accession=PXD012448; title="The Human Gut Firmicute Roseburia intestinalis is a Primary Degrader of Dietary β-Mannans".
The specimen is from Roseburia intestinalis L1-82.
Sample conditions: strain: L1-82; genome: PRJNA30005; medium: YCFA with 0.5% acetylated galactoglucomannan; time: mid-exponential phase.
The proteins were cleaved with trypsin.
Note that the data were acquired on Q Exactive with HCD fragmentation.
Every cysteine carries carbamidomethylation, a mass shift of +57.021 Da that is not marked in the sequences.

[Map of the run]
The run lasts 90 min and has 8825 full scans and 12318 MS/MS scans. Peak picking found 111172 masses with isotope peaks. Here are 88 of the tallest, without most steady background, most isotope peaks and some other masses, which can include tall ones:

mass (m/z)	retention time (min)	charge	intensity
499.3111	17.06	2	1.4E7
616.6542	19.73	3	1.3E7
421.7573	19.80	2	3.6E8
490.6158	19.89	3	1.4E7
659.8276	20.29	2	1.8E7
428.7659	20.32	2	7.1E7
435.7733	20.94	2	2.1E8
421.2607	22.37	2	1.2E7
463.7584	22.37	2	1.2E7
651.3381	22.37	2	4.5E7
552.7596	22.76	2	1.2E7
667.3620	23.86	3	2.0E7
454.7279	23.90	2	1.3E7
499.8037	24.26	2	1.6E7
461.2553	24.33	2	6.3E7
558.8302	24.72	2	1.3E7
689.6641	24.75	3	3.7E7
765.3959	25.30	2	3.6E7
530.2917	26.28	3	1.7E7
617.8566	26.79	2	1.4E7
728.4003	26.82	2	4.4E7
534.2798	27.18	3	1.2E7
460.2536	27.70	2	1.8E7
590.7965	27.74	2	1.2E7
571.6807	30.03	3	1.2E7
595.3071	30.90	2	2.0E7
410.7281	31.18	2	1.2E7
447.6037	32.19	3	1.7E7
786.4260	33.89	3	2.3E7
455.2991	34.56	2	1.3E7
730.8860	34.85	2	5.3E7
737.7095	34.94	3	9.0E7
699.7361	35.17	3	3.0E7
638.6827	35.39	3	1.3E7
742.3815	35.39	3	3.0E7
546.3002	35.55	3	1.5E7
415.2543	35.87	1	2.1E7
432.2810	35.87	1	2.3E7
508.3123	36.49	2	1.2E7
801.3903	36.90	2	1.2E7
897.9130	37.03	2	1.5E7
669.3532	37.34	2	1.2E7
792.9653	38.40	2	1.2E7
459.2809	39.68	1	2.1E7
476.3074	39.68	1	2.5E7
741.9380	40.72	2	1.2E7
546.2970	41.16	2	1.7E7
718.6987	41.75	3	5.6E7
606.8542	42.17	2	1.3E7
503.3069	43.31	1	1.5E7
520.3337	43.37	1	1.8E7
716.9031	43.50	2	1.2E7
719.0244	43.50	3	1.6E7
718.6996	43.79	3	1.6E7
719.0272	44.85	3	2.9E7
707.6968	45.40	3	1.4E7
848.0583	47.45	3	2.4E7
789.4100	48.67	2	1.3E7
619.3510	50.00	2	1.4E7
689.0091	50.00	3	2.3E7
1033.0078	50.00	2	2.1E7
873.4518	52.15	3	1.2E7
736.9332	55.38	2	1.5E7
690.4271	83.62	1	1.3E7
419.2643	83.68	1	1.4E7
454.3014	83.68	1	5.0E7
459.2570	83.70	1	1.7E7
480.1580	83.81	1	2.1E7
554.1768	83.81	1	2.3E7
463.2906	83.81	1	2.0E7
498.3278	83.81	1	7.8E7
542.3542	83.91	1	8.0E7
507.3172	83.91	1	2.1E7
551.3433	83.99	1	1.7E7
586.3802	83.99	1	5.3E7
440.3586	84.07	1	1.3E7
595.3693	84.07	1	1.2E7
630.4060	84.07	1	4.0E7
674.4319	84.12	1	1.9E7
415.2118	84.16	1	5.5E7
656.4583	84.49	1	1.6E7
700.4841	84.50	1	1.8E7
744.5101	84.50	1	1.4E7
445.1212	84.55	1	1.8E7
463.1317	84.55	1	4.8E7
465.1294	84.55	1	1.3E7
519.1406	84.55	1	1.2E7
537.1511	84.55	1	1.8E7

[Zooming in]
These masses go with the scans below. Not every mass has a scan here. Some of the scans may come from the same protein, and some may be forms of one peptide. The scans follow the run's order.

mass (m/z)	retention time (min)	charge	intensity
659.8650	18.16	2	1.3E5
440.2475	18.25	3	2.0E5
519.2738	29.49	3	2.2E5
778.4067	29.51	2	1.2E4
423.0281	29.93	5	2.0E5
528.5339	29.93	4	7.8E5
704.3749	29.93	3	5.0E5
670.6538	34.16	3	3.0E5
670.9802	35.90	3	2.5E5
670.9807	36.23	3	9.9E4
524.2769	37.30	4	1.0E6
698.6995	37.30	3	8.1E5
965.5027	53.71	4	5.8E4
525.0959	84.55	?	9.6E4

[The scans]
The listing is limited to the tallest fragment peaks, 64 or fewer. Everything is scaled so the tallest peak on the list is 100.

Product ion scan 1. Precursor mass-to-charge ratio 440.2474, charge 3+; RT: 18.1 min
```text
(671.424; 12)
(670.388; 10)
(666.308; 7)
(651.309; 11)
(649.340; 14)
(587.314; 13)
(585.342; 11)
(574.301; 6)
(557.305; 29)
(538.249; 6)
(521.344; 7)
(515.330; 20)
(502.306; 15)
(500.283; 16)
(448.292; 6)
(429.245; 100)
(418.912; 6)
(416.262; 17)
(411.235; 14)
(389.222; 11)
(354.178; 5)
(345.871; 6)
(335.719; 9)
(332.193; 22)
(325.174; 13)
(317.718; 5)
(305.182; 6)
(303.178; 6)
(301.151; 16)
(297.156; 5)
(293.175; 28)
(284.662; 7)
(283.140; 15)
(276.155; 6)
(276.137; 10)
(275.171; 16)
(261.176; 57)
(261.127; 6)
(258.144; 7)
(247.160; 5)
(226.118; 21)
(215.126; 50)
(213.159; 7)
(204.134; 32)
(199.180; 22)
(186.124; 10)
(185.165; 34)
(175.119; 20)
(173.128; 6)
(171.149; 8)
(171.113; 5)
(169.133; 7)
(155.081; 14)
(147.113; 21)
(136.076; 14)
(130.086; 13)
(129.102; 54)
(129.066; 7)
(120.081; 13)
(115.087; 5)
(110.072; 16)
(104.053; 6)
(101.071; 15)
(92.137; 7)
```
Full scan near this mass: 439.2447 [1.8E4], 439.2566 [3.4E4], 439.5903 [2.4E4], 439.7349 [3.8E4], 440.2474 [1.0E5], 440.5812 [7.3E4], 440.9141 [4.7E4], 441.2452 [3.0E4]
Peptide candidates:
1. M[Oxidation]KIIM[Oxidation]LGAPGAGK | 0.99
Source protein: Adenylate kinase (adk, C7GCY3)
Marked peaks: 429.25 -> y5 | 129.10 -> y1-H2O | 215.13 -> y5(2+) | 204.13 -> y2 | 557.31 -> y7 | 332.19 -> y4 | 147.11 -> y1 | 226.12 -> int(GAP) | 500.28 -> y6 | 275.17 -> y3 | 502.31 -> b4 | 283.14 -> int(GAPG) | 649.34 -> b5 | 325.17 -> b5(2+) | 130.09 -> y1-NH3 | 585.34 -> b5-CH4SO | 389.22 -> b3 | 186.12 -> y2-H2O | 670.39 -> y8 | 276.14 -> b2 | 258.14 -> y3-NH3 | 104.05 -> immonium M | 418.91 -> precursor-CH4SO(3+) | 297.16 -> int(APGA)

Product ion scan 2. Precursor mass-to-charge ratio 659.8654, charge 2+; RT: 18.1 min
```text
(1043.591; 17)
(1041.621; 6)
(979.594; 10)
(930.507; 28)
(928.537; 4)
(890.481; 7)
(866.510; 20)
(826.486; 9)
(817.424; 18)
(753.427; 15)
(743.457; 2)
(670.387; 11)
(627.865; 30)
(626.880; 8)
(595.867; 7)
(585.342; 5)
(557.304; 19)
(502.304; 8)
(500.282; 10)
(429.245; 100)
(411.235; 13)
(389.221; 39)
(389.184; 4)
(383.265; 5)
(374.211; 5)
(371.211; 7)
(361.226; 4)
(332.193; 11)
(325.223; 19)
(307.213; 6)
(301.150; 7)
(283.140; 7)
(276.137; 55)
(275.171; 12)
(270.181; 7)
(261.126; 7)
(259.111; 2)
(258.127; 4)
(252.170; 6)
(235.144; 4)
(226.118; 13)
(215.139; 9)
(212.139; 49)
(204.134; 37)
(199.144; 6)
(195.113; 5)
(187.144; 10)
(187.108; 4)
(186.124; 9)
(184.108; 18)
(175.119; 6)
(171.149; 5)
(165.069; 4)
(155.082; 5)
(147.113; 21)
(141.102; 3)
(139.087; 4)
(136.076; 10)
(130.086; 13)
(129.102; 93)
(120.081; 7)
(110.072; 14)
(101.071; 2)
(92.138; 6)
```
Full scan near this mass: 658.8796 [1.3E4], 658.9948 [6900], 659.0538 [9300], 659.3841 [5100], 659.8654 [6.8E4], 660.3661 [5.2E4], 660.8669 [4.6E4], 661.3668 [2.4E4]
Same neutral mass as scan 1, at another charge and at about the same time. Shared peaks include that scan's y1, y2, y3, y4, y5, y6, y7 and y8.
Peptide candidates:
1. M[Oxidation]KIIM[Oxidation]LGAPGAGK | 0.99
Source protein: Adenylate kinase (adk, C7GCY3)
Marked peaks: 429.25 -> y5 | 129.10 -> y1-H2O | 276.14 -> b2 | 212.14 -> b2-CH4SO | 389.22 -> b3 | 204.13 -> y2 | 627.87 -> precursor-CH4SO(2+) | 930.51 -> y10 | 147.11 -> y1 | 866.51 -> y10-CH4SO | 325.22 -> b3-CH4SO | 557.30 -> y7 | 817.42 -> y9 | 1043.59 -> y11 | 753.43 -> y9-CH4SO | 130.09 -> y1-NH3 | 226.12 -> int(GAP) | 275.17 -> y3 | 670.39 -> y8 | 332.19 -> y4 | 500.28 -> y6 | 979.59 -> y11-CH4SO | 826.49 -> b8-CH4SO | 186.12 -> y2-H2O | 502.30 -> b4 | 371.21 -> b3-H2O | 890.48 -> b8 | 261.13 -> int(IM[Oxidation]) | 283.14 -> int(GAPG) | 155.08 -> int(PG) | 374.21 -> int(IIM[Oxidation]) | 585.34 -> b5-CH4SO | 361.23 -> a3 | 187.11 -> y2-NH3 | 389.18 -> int(M[Oxidation]LGA) | 258.13 -> b2-H2O | 259.11 -> b2-NH3

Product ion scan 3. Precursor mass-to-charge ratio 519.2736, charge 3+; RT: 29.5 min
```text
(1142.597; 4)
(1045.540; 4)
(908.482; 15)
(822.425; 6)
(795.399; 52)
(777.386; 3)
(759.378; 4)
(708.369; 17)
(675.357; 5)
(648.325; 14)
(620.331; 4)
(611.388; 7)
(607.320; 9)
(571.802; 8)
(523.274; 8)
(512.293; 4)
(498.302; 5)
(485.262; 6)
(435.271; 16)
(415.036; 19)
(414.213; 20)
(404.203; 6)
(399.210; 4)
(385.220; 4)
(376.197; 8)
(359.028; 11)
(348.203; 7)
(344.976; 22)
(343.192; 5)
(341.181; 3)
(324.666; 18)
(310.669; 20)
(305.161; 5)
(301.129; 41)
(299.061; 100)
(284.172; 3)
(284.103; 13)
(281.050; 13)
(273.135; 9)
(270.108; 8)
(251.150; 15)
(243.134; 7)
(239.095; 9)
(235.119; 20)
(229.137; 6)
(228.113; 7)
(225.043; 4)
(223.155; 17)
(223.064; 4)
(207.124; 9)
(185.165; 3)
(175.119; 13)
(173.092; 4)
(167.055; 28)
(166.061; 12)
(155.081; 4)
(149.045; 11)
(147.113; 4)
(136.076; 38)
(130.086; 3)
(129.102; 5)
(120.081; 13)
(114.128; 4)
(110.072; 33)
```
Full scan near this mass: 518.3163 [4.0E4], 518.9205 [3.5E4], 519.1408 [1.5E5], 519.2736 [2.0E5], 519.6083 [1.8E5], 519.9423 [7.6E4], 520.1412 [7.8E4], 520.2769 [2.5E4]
Peptide candidates:
1. YHIPHISTGDIFR | 0.99
Source protein: Adenylate kinase (adk, C7GCY3)
Marked peaks: 795.40 -> y7 | 301.13 -> b2 | 136.08 -> immonium Y | 110.07 -> immonium H | 414.21 -> b3 | 235.12 -> int(PH) | 324.67 -> b5(2+) | 708.37 -> y6 | 223.16 -> int(HI-CO) | 435.27 -> y3 | 251.15 -> int(HI) | 908.48 -> y8 | 648.33 -> b5 | 120.08 -> immonium F | 175.12 -> y1 | 607.32 -> y5 | 273.14 -> a2 | 207.12 -> int(PH-CO) | 523.27 -> y9(2+) | 571.80 -> y10(2+) | 348.20 -> int(HIP) | 485.26 -> int(HIPH) | 305.16 -> y2-NH3 | 1142.60 -> y10 | 1045.54 -> y9 | 620.33 -> a5 | 777.39 -> y7-H2O

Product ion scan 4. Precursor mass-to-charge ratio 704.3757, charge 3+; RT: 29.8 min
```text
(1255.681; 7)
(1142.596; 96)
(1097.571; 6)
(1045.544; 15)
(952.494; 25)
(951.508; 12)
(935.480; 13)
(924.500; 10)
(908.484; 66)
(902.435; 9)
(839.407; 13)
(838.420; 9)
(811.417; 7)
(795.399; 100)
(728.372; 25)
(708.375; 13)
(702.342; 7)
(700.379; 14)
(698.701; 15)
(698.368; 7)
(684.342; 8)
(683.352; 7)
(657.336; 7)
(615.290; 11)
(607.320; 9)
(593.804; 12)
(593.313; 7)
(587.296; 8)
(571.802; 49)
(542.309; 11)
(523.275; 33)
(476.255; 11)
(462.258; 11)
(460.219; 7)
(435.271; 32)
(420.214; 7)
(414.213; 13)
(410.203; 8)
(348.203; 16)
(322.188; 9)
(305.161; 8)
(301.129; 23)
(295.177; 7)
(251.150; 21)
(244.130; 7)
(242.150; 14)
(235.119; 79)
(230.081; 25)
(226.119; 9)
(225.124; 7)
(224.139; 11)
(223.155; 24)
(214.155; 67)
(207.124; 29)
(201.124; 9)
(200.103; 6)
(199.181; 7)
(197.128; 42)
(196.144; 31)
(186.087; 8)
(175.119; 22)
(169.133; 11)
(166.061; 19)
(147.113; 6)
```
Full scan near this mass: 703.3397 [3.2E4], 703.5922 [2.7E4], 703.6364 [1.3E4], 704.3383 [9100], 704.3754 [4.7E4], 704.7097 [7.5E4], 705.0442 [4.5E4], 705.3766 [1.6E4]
Against scan 3, the neutral mass is about 555.31 Da heavier. Recurring here: that scan's y5, y6, y7, y8, y9, y9(2+), y10 and y10(2+).
Peptide candidates:
1. QIADKYHIPHISTGDIFR | 0.99
Source protein: Adenylate kinase (adk, C7GCY3)
Marked peaks: 795.40 -> y7 | 1142.60 -> y10 | 235.12 -> int(PH) | 214.16 -> a2 | 908.48 -> y8 | 571.80 -> y10(2+) | 523.28 -> y9(2+) | 435.27 -> y3 | 207.12 -> int(PH-CO) | 952.49 -> b8-NH3 | 223.16 -> int(HI-CO) | 301.13 -> int(YH) | 175.12 -> y1 | 251.15 -> int(HI) | 348.20 -> int(HIP) | 1045.54 -> y9 | 698.70 -> precursor-NH3(3+) | 242.15 -> b2 | 935.48 -> y16(2+) | 414.21 -> int(YHI) | 839.41 -> b7-NH3 | 708.38 -> y6 | 593.80 -> b10-NH3(2+) | 951.51 -> b8-H2O | 224.14 -> b2-H2O | 476.26 -> b8-H2O(2+) | 542.31 -> int(KYHI) | 838.42 -> b7-H2O | 322.19 -> y2 | 201.12 -> int(IS) | 607.32 -> y5 | 305.16 -> y2-NH3 | 410.20 -> b4-H2O | 698.37 -> precursor-H2O(3+) | 295.18 -> b3-H2O | 593.31 -> b10-H2O(2+) | 244.13 -> int(DK) | 225.12 -> b2-NH3 | 702.34 -> b6-NH3 | 1255.68 -> y11

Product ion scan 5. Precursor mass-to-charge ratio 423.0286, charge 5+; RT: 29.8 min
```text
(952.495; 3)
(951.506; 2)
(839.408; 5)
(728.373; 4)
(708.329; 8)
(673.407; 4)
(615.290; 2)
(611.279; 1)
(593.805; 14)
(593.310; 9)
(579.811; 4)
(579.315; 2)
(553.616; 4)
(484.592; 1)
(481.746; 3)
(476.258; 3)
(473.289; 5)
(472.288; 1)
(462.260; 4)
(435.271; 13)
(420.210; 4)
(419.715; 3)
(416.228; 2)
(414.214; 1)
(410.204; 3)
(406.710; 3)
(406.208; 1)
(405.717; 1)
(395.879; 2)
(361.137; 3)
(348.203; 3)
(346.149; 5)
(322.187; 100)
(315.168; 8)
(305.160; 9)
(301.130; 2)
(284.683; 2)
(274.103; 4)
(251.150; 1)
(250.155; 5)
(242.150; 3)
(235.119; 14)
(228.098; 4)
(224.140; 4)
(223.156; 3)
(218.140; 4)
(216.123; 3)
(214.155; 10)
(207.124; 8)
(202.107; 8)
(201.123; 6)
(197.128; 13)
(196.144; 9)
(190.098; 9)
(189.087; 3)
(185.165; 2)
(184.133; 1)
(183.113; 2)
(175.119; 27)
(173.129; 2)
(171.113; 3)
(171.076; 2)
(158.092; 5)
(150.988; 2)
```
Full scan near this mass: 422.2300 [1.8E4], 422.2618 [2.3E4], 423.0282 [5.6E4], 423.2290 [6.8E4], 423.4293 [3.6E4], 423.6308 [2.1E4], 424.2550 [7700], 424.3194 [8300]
The same neutral mass as scan 4, in a different charge state and at about the same time. Recurring here: scan 4's b2, y1, y2 and y3.
Peptide candidates:
1. QIADKYHIPHISTGDIFR | 0.60
Source protein: Adenylate kinase (adk, C7GCY3), if the peptide is right
Marked peaks: 322.19 -> y2 | 175.12 -> y1 | 593.81 -> b10-NH3(2+) | 235.12 -> int(PH) | 435.27 -> y3 | 214.16 -> a2 | 305.16 -> y2-NH3 | 593.31 -> b10-H2O(2+) | 315.17 -> int(ADK) | 207.12 -> int(PH-CO) | 201.12 -> int(IS) | 158.09 -> y1-NH3 | 839.41 -> b7-NH3 | 274.10 -> int(TGD) | 218.14 -> y3(2+) | 420.21 -> b7-NH3(2+) | 224.14 -> b2-H2O | 952.50 -> b8-NH3 | 410.20 -> b4-H2O | 361.14 -> int(STGD) | 348.20 -> int(HIP) | 419.72 -> b7-H2O(2+) | 223.16 -> int(HI-CO) | 476.26 -> b8-H2O(2+) | 242.15 -> b2 | 189.09 -> int(ST) | 951.51 -> b8-H2O | 173.13 -> int(IS-CO) | 183.11 -> int(IS-H2O) | 301.13 -> int(YH) | 171.08 -> int(ST-H2O) | 251.15 -> int(HI) | 414.21 -> int(YHI)

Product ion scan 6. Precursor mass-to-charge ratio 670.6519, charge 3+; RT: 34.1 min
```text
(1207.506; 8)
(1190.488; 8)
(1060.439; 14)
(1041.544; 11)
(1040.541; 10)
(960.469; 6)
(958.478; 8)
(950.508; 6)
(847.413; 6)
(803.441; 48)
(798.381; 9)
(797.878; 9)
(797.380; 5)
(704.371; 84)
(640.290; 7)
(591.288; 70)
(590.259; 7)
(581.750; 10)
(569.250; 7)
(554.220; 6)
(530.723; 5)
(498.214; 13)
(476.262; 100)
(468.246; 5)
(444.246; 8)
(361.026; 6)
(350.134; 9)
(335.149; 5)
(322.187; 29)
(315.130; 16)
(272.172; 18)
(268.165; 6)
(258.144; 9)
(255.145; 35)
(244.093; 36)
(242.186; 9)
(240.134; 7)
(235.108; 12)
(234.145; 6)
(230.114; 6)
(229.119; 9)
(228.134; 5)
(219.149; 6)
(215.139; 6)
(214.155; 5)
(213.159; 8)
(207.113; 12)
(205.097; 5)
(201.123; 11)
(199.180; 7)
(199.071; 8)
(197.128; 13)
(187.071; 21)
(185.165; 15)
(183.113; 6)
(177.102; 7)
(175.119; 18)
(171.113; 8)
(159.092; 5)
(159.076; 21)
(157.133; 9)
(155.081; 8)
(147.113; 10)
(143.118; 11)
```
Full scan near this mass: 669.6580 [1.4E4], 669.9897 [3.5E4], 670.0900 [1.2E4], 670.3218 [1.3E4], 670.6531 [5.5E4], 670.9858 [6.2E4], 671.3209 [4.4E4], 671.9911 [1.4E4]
Peptide candidates:
1. IKQDDCENGFVLDGFPR | 0.99
Source protein: Adenylate kinase (adk, C7GCY3)
Marked peaks: 476.26 -> y4 | 704.37 -> y6 | 591.29 -> y5 | 803.44 -> y7 | 244.09 -> int(QD) | 255.15 -> y2-NH3 | 272.17 -> y2 | 175.12 -> y1 | 185.17 -> int(VL-CO) | 1060.44 -> b9 | 201.12 -> int(LD-CO) | 229.12 -> int(LD) | 242.19 -> b2 | 213.16 -> int(VL) | 1190.49 -> b10-NH3 | 1207.51 -> b10 | 590.26 -> y15(3+) | 177.10 -> int(GF-CO) | 950.51 -> y8 | 468.25 -> b4-NH3 | 205.10 -> int(GF) | 530.72 -> b9(2+)

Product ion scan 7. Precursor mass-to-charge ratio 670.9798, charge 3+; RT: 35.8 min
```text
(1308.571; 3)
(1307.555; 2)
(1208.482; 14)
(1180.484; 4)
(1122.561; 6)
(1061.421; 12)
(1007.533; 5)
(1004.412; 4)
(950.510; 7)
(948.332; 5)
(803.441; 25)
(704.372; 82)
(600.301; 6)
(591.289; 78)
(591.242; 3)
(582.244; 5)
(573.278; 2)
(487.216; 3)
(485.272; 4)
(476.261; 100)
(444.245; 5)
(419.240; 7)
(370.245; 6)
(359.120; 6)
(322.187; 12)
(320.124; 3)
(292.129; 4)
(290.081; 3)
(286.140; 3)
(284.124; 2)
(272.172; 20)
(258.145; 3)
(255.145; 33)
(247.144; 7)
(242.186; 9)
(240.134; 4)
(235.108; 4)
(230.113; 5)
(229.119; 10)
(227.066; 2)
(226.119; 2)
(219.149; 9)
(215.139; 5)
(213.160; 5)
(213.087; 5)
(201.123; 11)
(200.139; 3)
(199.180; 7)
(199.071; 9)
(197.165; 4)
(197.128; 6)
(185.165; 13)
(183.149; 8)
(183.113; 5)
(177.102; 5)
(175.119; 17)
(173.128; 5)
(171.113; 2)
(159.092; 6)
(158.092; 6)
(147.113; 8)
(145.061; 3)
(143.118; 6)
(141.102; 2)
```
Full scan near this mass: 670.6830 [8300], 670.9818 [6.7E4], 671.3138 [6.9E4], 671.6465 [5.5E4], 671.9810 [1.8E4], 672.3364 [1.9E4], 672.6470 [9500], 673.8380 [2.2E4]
Relative to scan 6, this peptide measures about 0.98 Da heavier. The peaks in common include that scan's b2, y1, y2, y4, y5, y6, y7 and y8. Moved by the same mass: scan 6's b9 to 1061.42, b10 to 1208.48.
Peptide candidates:
1. IKQDDCEN[Deamidated]GFVLDGFPR | 0.99
Source protein: Adenylate kinase (adk, C7GCY3)
Marked peaks: 476.26 -> y4 | 704.37 -> y6 | 591.29 -> y5 | 255.15 -> y2-NH3 | 803.44 -> y7 | 272.17 -> y2 | 175.12 -> y1 | 1208.48 -> b10 | 185.17 -> int(VL-CO) | 1061.42 -> b9 | 201.12 -> int(LD-CO) | 229.12 -> int(LD) | 219.15 -> int(FV-CO) | 242.19 -> b2 | 950.51 -> y8 | 419.24 -> y3 | 247.14 -> int(FV) | 600.30 -> b5 | 158.09 -> y1-NH3 | 370.25 -> b3 | 359.12 -> int(QDD) | 1122.56 -> y10 | 213.16 -> int(VL) | 1007.53 -> y9 | 485.27 -> b4 | 320.12 -> int(N[Deamidated]GF) | 286.14 -> int(LDG) | 290.08 -> int(CE) | 487.22 -> int(KQDD) | 1307.56 -> b11 | 573.28 -> y5-H2O

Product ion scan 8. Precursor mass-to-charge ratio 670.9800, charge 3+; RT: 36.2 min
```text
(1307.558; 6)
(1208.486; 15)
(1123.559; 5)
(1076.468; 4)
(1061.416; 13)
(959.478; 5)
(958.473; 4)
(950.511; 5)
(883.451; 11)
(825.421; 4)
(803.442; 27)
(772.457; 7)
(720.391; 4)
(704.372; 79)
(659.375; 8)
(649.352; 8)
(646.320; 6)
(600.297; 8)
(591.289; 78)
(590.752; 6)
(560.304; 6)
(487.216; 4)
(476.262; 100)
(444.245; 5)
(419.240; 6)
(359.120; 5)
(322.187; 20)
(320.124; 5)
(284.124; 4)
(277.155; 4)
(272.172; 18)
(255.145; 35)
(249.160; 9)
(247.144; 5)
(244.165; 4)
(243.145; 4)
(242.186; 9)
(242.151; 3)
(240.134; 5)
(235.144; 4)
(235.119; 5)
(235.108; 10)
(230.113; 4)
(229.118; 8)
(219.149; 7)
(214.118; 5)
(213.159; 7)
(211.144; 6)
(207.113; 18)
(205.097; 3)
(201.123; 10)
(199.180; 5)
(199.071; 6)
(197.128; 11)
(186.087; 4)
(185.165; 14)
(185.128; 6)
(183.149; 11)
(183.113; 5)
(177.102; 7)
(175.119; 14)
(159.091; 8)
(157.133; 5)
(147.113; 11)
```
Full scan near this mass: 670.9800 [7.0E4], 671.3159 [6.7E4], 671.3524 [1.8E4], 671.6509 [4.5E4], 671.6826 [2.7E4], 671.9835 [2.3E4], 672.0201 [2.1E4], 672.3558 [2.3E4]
The same precursor as scan 7 and at about the same time. Recurring here: that scan's y1, y2, y3, y4, y5, y6, y7 and y8.
Peptide candidates:
1. IKQDDCEN[Deamidated]GFVLDGFPR | 0.95
Source protein: Adenylate kinase (adk, C7GCY3)
Marked peaks: 476.26 -> y4 | 704.37 -> y6 | 591.29 -> y5 | 255.15 -> y2-NH3 | 803.44 -> y7 | 272.17 -> y2 | 1208.49 -> b10 | 175.12 -> y1 | 185.17 -> int(VL-CO) | 1061.42 -> b9 | 201.12 -> int(LD-CO) | 242.19 -> b2 | 229.12 -> int(LD) | 600.30 -> b5 | 213.16 -> int(VL) | 219.15 -> int(FV-CO) | 177.10 -> int(GF-CO) | 1307.56 -> b11 | 419.24 -> y3 | 247.14 -> int(FV) | 320.12 -> int(N[Deamidated]GF) | 359.12 -> int(QDD) | 950.51 -> y8 | 487.22 -> int(KQDD) | 205.10 -> int(GF)

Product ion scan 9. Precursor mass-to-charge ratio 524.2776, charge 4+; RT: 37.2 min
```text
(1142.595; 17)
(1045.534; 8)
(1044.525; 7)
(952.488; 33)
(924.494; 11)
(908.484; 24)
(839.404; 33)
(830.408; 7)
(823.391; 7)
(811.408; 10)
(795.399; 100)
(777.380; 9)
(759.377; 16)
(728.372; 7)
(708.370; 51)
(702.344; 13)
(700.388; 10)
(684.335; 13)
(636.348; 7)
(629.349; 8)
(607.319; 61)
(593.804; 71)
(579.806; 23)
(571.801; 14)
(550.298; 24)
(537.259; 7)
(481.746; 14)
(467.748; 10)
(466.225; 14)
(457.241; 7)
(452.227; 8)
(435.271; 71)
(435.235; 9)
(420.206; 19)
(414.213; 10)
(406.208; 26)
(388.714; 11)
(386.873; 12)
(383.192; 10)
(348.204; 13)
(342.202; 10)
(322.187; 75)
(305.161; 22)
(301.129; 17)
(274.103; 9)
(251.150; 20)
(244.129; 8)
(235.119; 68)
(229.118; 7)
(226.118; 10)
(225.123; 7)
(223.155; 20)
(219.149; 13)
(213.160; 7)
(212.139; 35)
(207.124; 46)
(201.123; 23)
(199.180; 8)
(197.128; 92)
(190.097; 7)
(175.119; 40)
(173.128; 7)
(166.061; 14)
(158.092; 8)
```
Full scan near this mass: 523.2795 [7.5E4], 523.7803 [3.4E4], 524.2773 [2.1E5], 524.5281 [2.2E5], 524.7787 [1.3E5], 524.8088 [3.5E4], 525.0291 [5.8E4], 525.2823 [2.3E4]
Against scan 4, this peptide measures about 17.02 Da lighter. Recurring here: scan 4's y3, y5, y6, y7, y8, y9, y10 and y10(2+). Moved by the same mass: scan 4's b2 to 225.12.
Peptide candidates:
1. [Gln->pyro-Glu]-QIADKYHIPHISTGDIFR | 0.99
Source protein: Adenylate kinase (adk, C7GCY3)
Marked peaks: 795.40 -> y7 | 197.13 -> a2 | 322.19 -> y2 | 435.27 -> y3 | 593.80 -> b10(2+) | 235.12 -> int(PH) | 607.32 -> y5 | 708.37 -> y6 | 207.12 -> int(PH-CO) | 175.12 -> y1 | 839.40 -> b7 | 952.49 -> b8 | 908.48 -> y8 | 550.30 -> y4 | 201.12 -> int(IS) | 305.16 -> y2-NH3 | 223.16 -> int(HI-CO) | 251.15 -> int(HI) | 420.21 -> b7(2+) | 301.13 -> int(YH) | 1142.60 -> y10 | 571.80 -> y10(2+) | 348.20 -> int(HIP) | 702.34 -> b6 | 684.34 -> b6-H2O | 924.49 -> a8 | 414.21 -> int(YHI) | 811.41 -> a7 | 435.24 -> int(PHIS) | 274.10 -> int(TGD) | 244.13 -> int(DK) | 1045.53 -> y9 | 158.09 -> y1-NH3 | 830.41 -> b15(2+) | 229.12 -> int(DI) | 173.13 -> int(IS-CO) | 225.12 -> b2

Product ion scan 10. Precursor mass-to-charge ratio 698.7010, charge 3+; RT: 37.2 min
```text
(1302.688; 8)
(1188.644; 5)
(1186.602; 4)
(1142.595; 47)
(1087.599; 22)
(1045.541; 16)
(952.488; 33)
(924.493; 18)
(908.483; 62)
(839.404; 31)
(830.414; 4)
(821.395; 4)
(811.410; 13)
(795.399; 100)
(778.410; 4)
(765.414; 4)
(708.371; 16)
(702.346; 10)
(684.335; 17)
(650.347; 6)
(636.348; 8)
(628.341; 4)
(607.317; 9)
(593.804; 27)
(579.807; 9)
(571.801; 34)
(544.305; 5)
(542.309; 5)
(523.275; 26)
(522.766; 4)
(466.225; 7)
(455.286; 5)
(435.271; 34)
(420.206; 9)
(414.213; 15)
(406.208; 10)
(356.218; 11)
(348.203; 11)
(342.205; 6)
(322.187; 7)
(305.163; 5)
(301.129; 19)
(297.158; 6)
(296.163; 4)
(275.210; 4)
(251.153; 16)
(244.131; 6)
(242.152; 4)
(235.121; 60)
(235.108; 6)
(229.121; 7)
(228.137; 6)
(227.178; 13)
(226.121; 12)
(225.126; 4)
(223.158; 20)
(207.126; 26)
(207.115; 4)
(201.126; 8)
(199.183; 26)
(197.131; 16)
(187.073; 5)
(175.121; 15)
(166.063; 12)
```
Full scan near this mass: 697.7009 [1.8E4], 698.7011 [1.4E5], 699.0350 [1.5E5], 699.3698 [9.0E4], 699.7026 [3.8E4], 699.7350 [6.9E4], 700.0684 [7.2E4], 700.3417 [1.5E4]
The same neutral mass as scan 9, in a different charge state and at about the same time. Shared peaks include scan 9's y3, y5, y6, y7, y8, y9, y10 and y10(2+).
Peptide candidates:
1. [Gln->pyro-Glu]-QIADKYHIPHISTGDIFR | 0.99
Source protein: Adenylate kinase (adk, C7GCY3)
Marked peaks: 795.40 -> y7 | 908.48 -> y8 | 235.12 -> int(PH) | 1142.60 -> y10 | 435.27 -> y3 | 571.80 -> y10(2+) | 952.49 -> b8 | 839.40 -> b7 | 593.80 -> b10(2+) | 523.28 -> y9(2+) | 223.16 -> int(HI-CO) | 301.13 -> int(YH) | 924.49 -> a8 | 684.34 -> b6-H2O | 1045.54 -> y9 | 251.15 -> int(HI) | 708.37 -> y6 | 197.13 -> a2 | 175.12 -> y1 | 414.21 -> int(YHI) | 811.41 -> a7 | 348.20 -> int(HIP) | 702.35 -> b6 | 607.32 -> y5 | 420.21 -> b7(2+) | 229.12 -> int(DI) | 322.19 -> y2 | 244.13 -> int(DK) | 650.35 -> b11(2+) | 305.16 -> y2-NH3 | 542.31 -> int(KYHI) | 830.41 -> b15(2+) | 1186.60 -> b10 | 296.16 -> b3 | 225.13 -> b2 | 778.41 -> y13(2+) | 207.12 -> b2-H2O | 821.40 -> b7-H2O | 628.34 -> y11(2+)

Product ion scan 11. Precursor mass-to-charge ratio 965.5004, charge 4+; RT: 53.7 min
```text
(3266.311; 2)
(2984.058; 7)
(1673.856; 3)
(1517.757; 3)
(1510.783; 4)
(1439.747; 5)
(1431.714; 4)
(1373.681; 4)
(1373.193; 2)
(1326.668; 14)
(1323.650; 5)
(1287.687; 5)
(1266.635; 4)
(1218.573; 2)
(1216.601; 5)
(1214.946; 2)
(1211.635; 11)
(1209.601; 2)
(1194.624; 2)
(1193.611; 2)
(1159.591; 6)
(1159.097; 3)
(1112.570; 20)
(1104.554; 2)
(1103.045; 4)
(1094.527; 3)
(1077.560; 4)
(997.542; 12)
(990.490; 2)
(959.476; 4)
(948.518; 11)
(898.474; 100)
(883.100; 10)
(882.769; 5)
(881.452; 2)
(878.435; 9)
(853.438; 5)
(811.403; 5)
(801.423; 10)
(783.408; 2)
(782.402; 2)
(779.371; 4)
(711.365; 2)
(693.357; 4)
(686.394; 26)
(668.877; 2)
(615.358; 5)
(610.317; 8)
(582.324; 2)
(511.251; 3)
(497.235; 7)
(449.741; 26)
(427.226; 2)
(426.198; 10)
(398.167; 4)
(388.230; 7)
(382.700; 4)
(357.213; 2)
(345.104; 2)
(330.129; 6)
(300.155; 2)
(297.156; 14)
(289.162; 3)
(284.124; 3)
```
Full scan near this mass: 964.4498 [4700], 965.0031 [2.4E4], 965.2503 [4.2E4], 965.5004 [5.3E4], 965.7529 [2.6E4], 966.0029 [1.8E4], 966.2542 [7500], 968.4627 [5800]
Peptide candidates:
1. TIPQAEALTAALEKIN[Deamidated]EKM[Oxidation]DYAIDVDVPDANIVNR via the M+1 peak | 0.50
2. TIPQAEALTAALEKINEKM[Oxidation]DYAIDVDVPDANIVNR via the M+2 peak | 0.40
Source protein: Adenylate kinase (adk, C7GCY3)
Marked peaks for the first candidate: 898.47 -> y8 | 449.74 -> y8(2+) | 686.39 -> y6 | 1112.57 -> y10 | 1326.67 -> y12 | 297.16 -> int(PQA) | 997.54 -> y9 | 1211.64 -> y11 | 801.42 -> y7 | 426.20 -> int(PQAE) | 610.32 -> int(PQAEAL) | 388.23 -> y3 | 497.24 -> int(PQAEA) | 330.13 -> int(DVD) | 615.36 -> y5 | 1439.75 -> y13 | 693.36 -> b7-H2O | 1510.78 -> y14 | 398.17 -> int(PDAN) | 1431.71 -> y25(2+) | 284.12 -> int(PDA) | 289.16 -> y2 | 1517.76 -> y27(2+) | 511.25 -> int(PDANI) | 1673.86 -> y15 | 881.45 -> y8-NH3 | 711.37 -> b7 | 357.21 -> int(KIN[Deamidated]) | 300.16 -> int(AID)

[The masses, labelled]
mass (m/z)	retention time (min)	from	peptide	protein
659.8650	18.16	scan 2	M[Oxidation]KIIM[Oxidation]LGAPGAGK	adk
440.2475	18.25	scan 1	M[Oxidation]KIIM[Oxidation]LGAPGAGK	adk
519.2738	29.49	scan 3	YHIPHISTGDIFR	adk
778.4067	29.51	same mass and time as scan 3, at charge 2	YHIPHISTGDIFR	adk
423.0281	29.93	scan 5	QIADKYHIPHISTGDIFR (uncertain)	adk, if the peptide is right
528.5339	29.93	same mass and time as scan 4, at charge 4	QIADKYHIPHISTGDIFR	adk
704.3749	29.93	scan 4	QIADKYHIPHISTGDIFR	adk
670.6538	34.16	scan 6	IKQDDCENGFVLDGFPR	adk
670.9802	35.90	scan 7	IKQDDCEN[Deamidated]GFVLDGFPR	adk
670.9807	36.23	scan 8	IKQDDCEN[Deamidated]GFVLDGFPR	adk
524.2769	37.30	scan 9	[Gln->pyro-Glu]-QIADKYHIPHISTGDIFR	adk
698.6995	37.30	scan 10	[Gln->pyro-Glu]-QIADKYHIPHISTGDIFR	adk
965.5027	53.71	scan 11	TIPQAEALTAALEKIN[Deamidated]EKM[Oxidation]DYAIDVDVPDANIVNR via the M+1 peak (uncertain)	adk
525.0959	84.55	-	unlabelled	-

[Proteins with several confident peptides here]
- Scans 1, 2, 3, 4, 6, 7, 8, 9, 10 and 11: 5 peptides of Adenylate kinase (adk, C7GCY3). These scans cover residues 1-13, 19-36 and 72-123 of its 214 residues. Scan 5 may belong here too.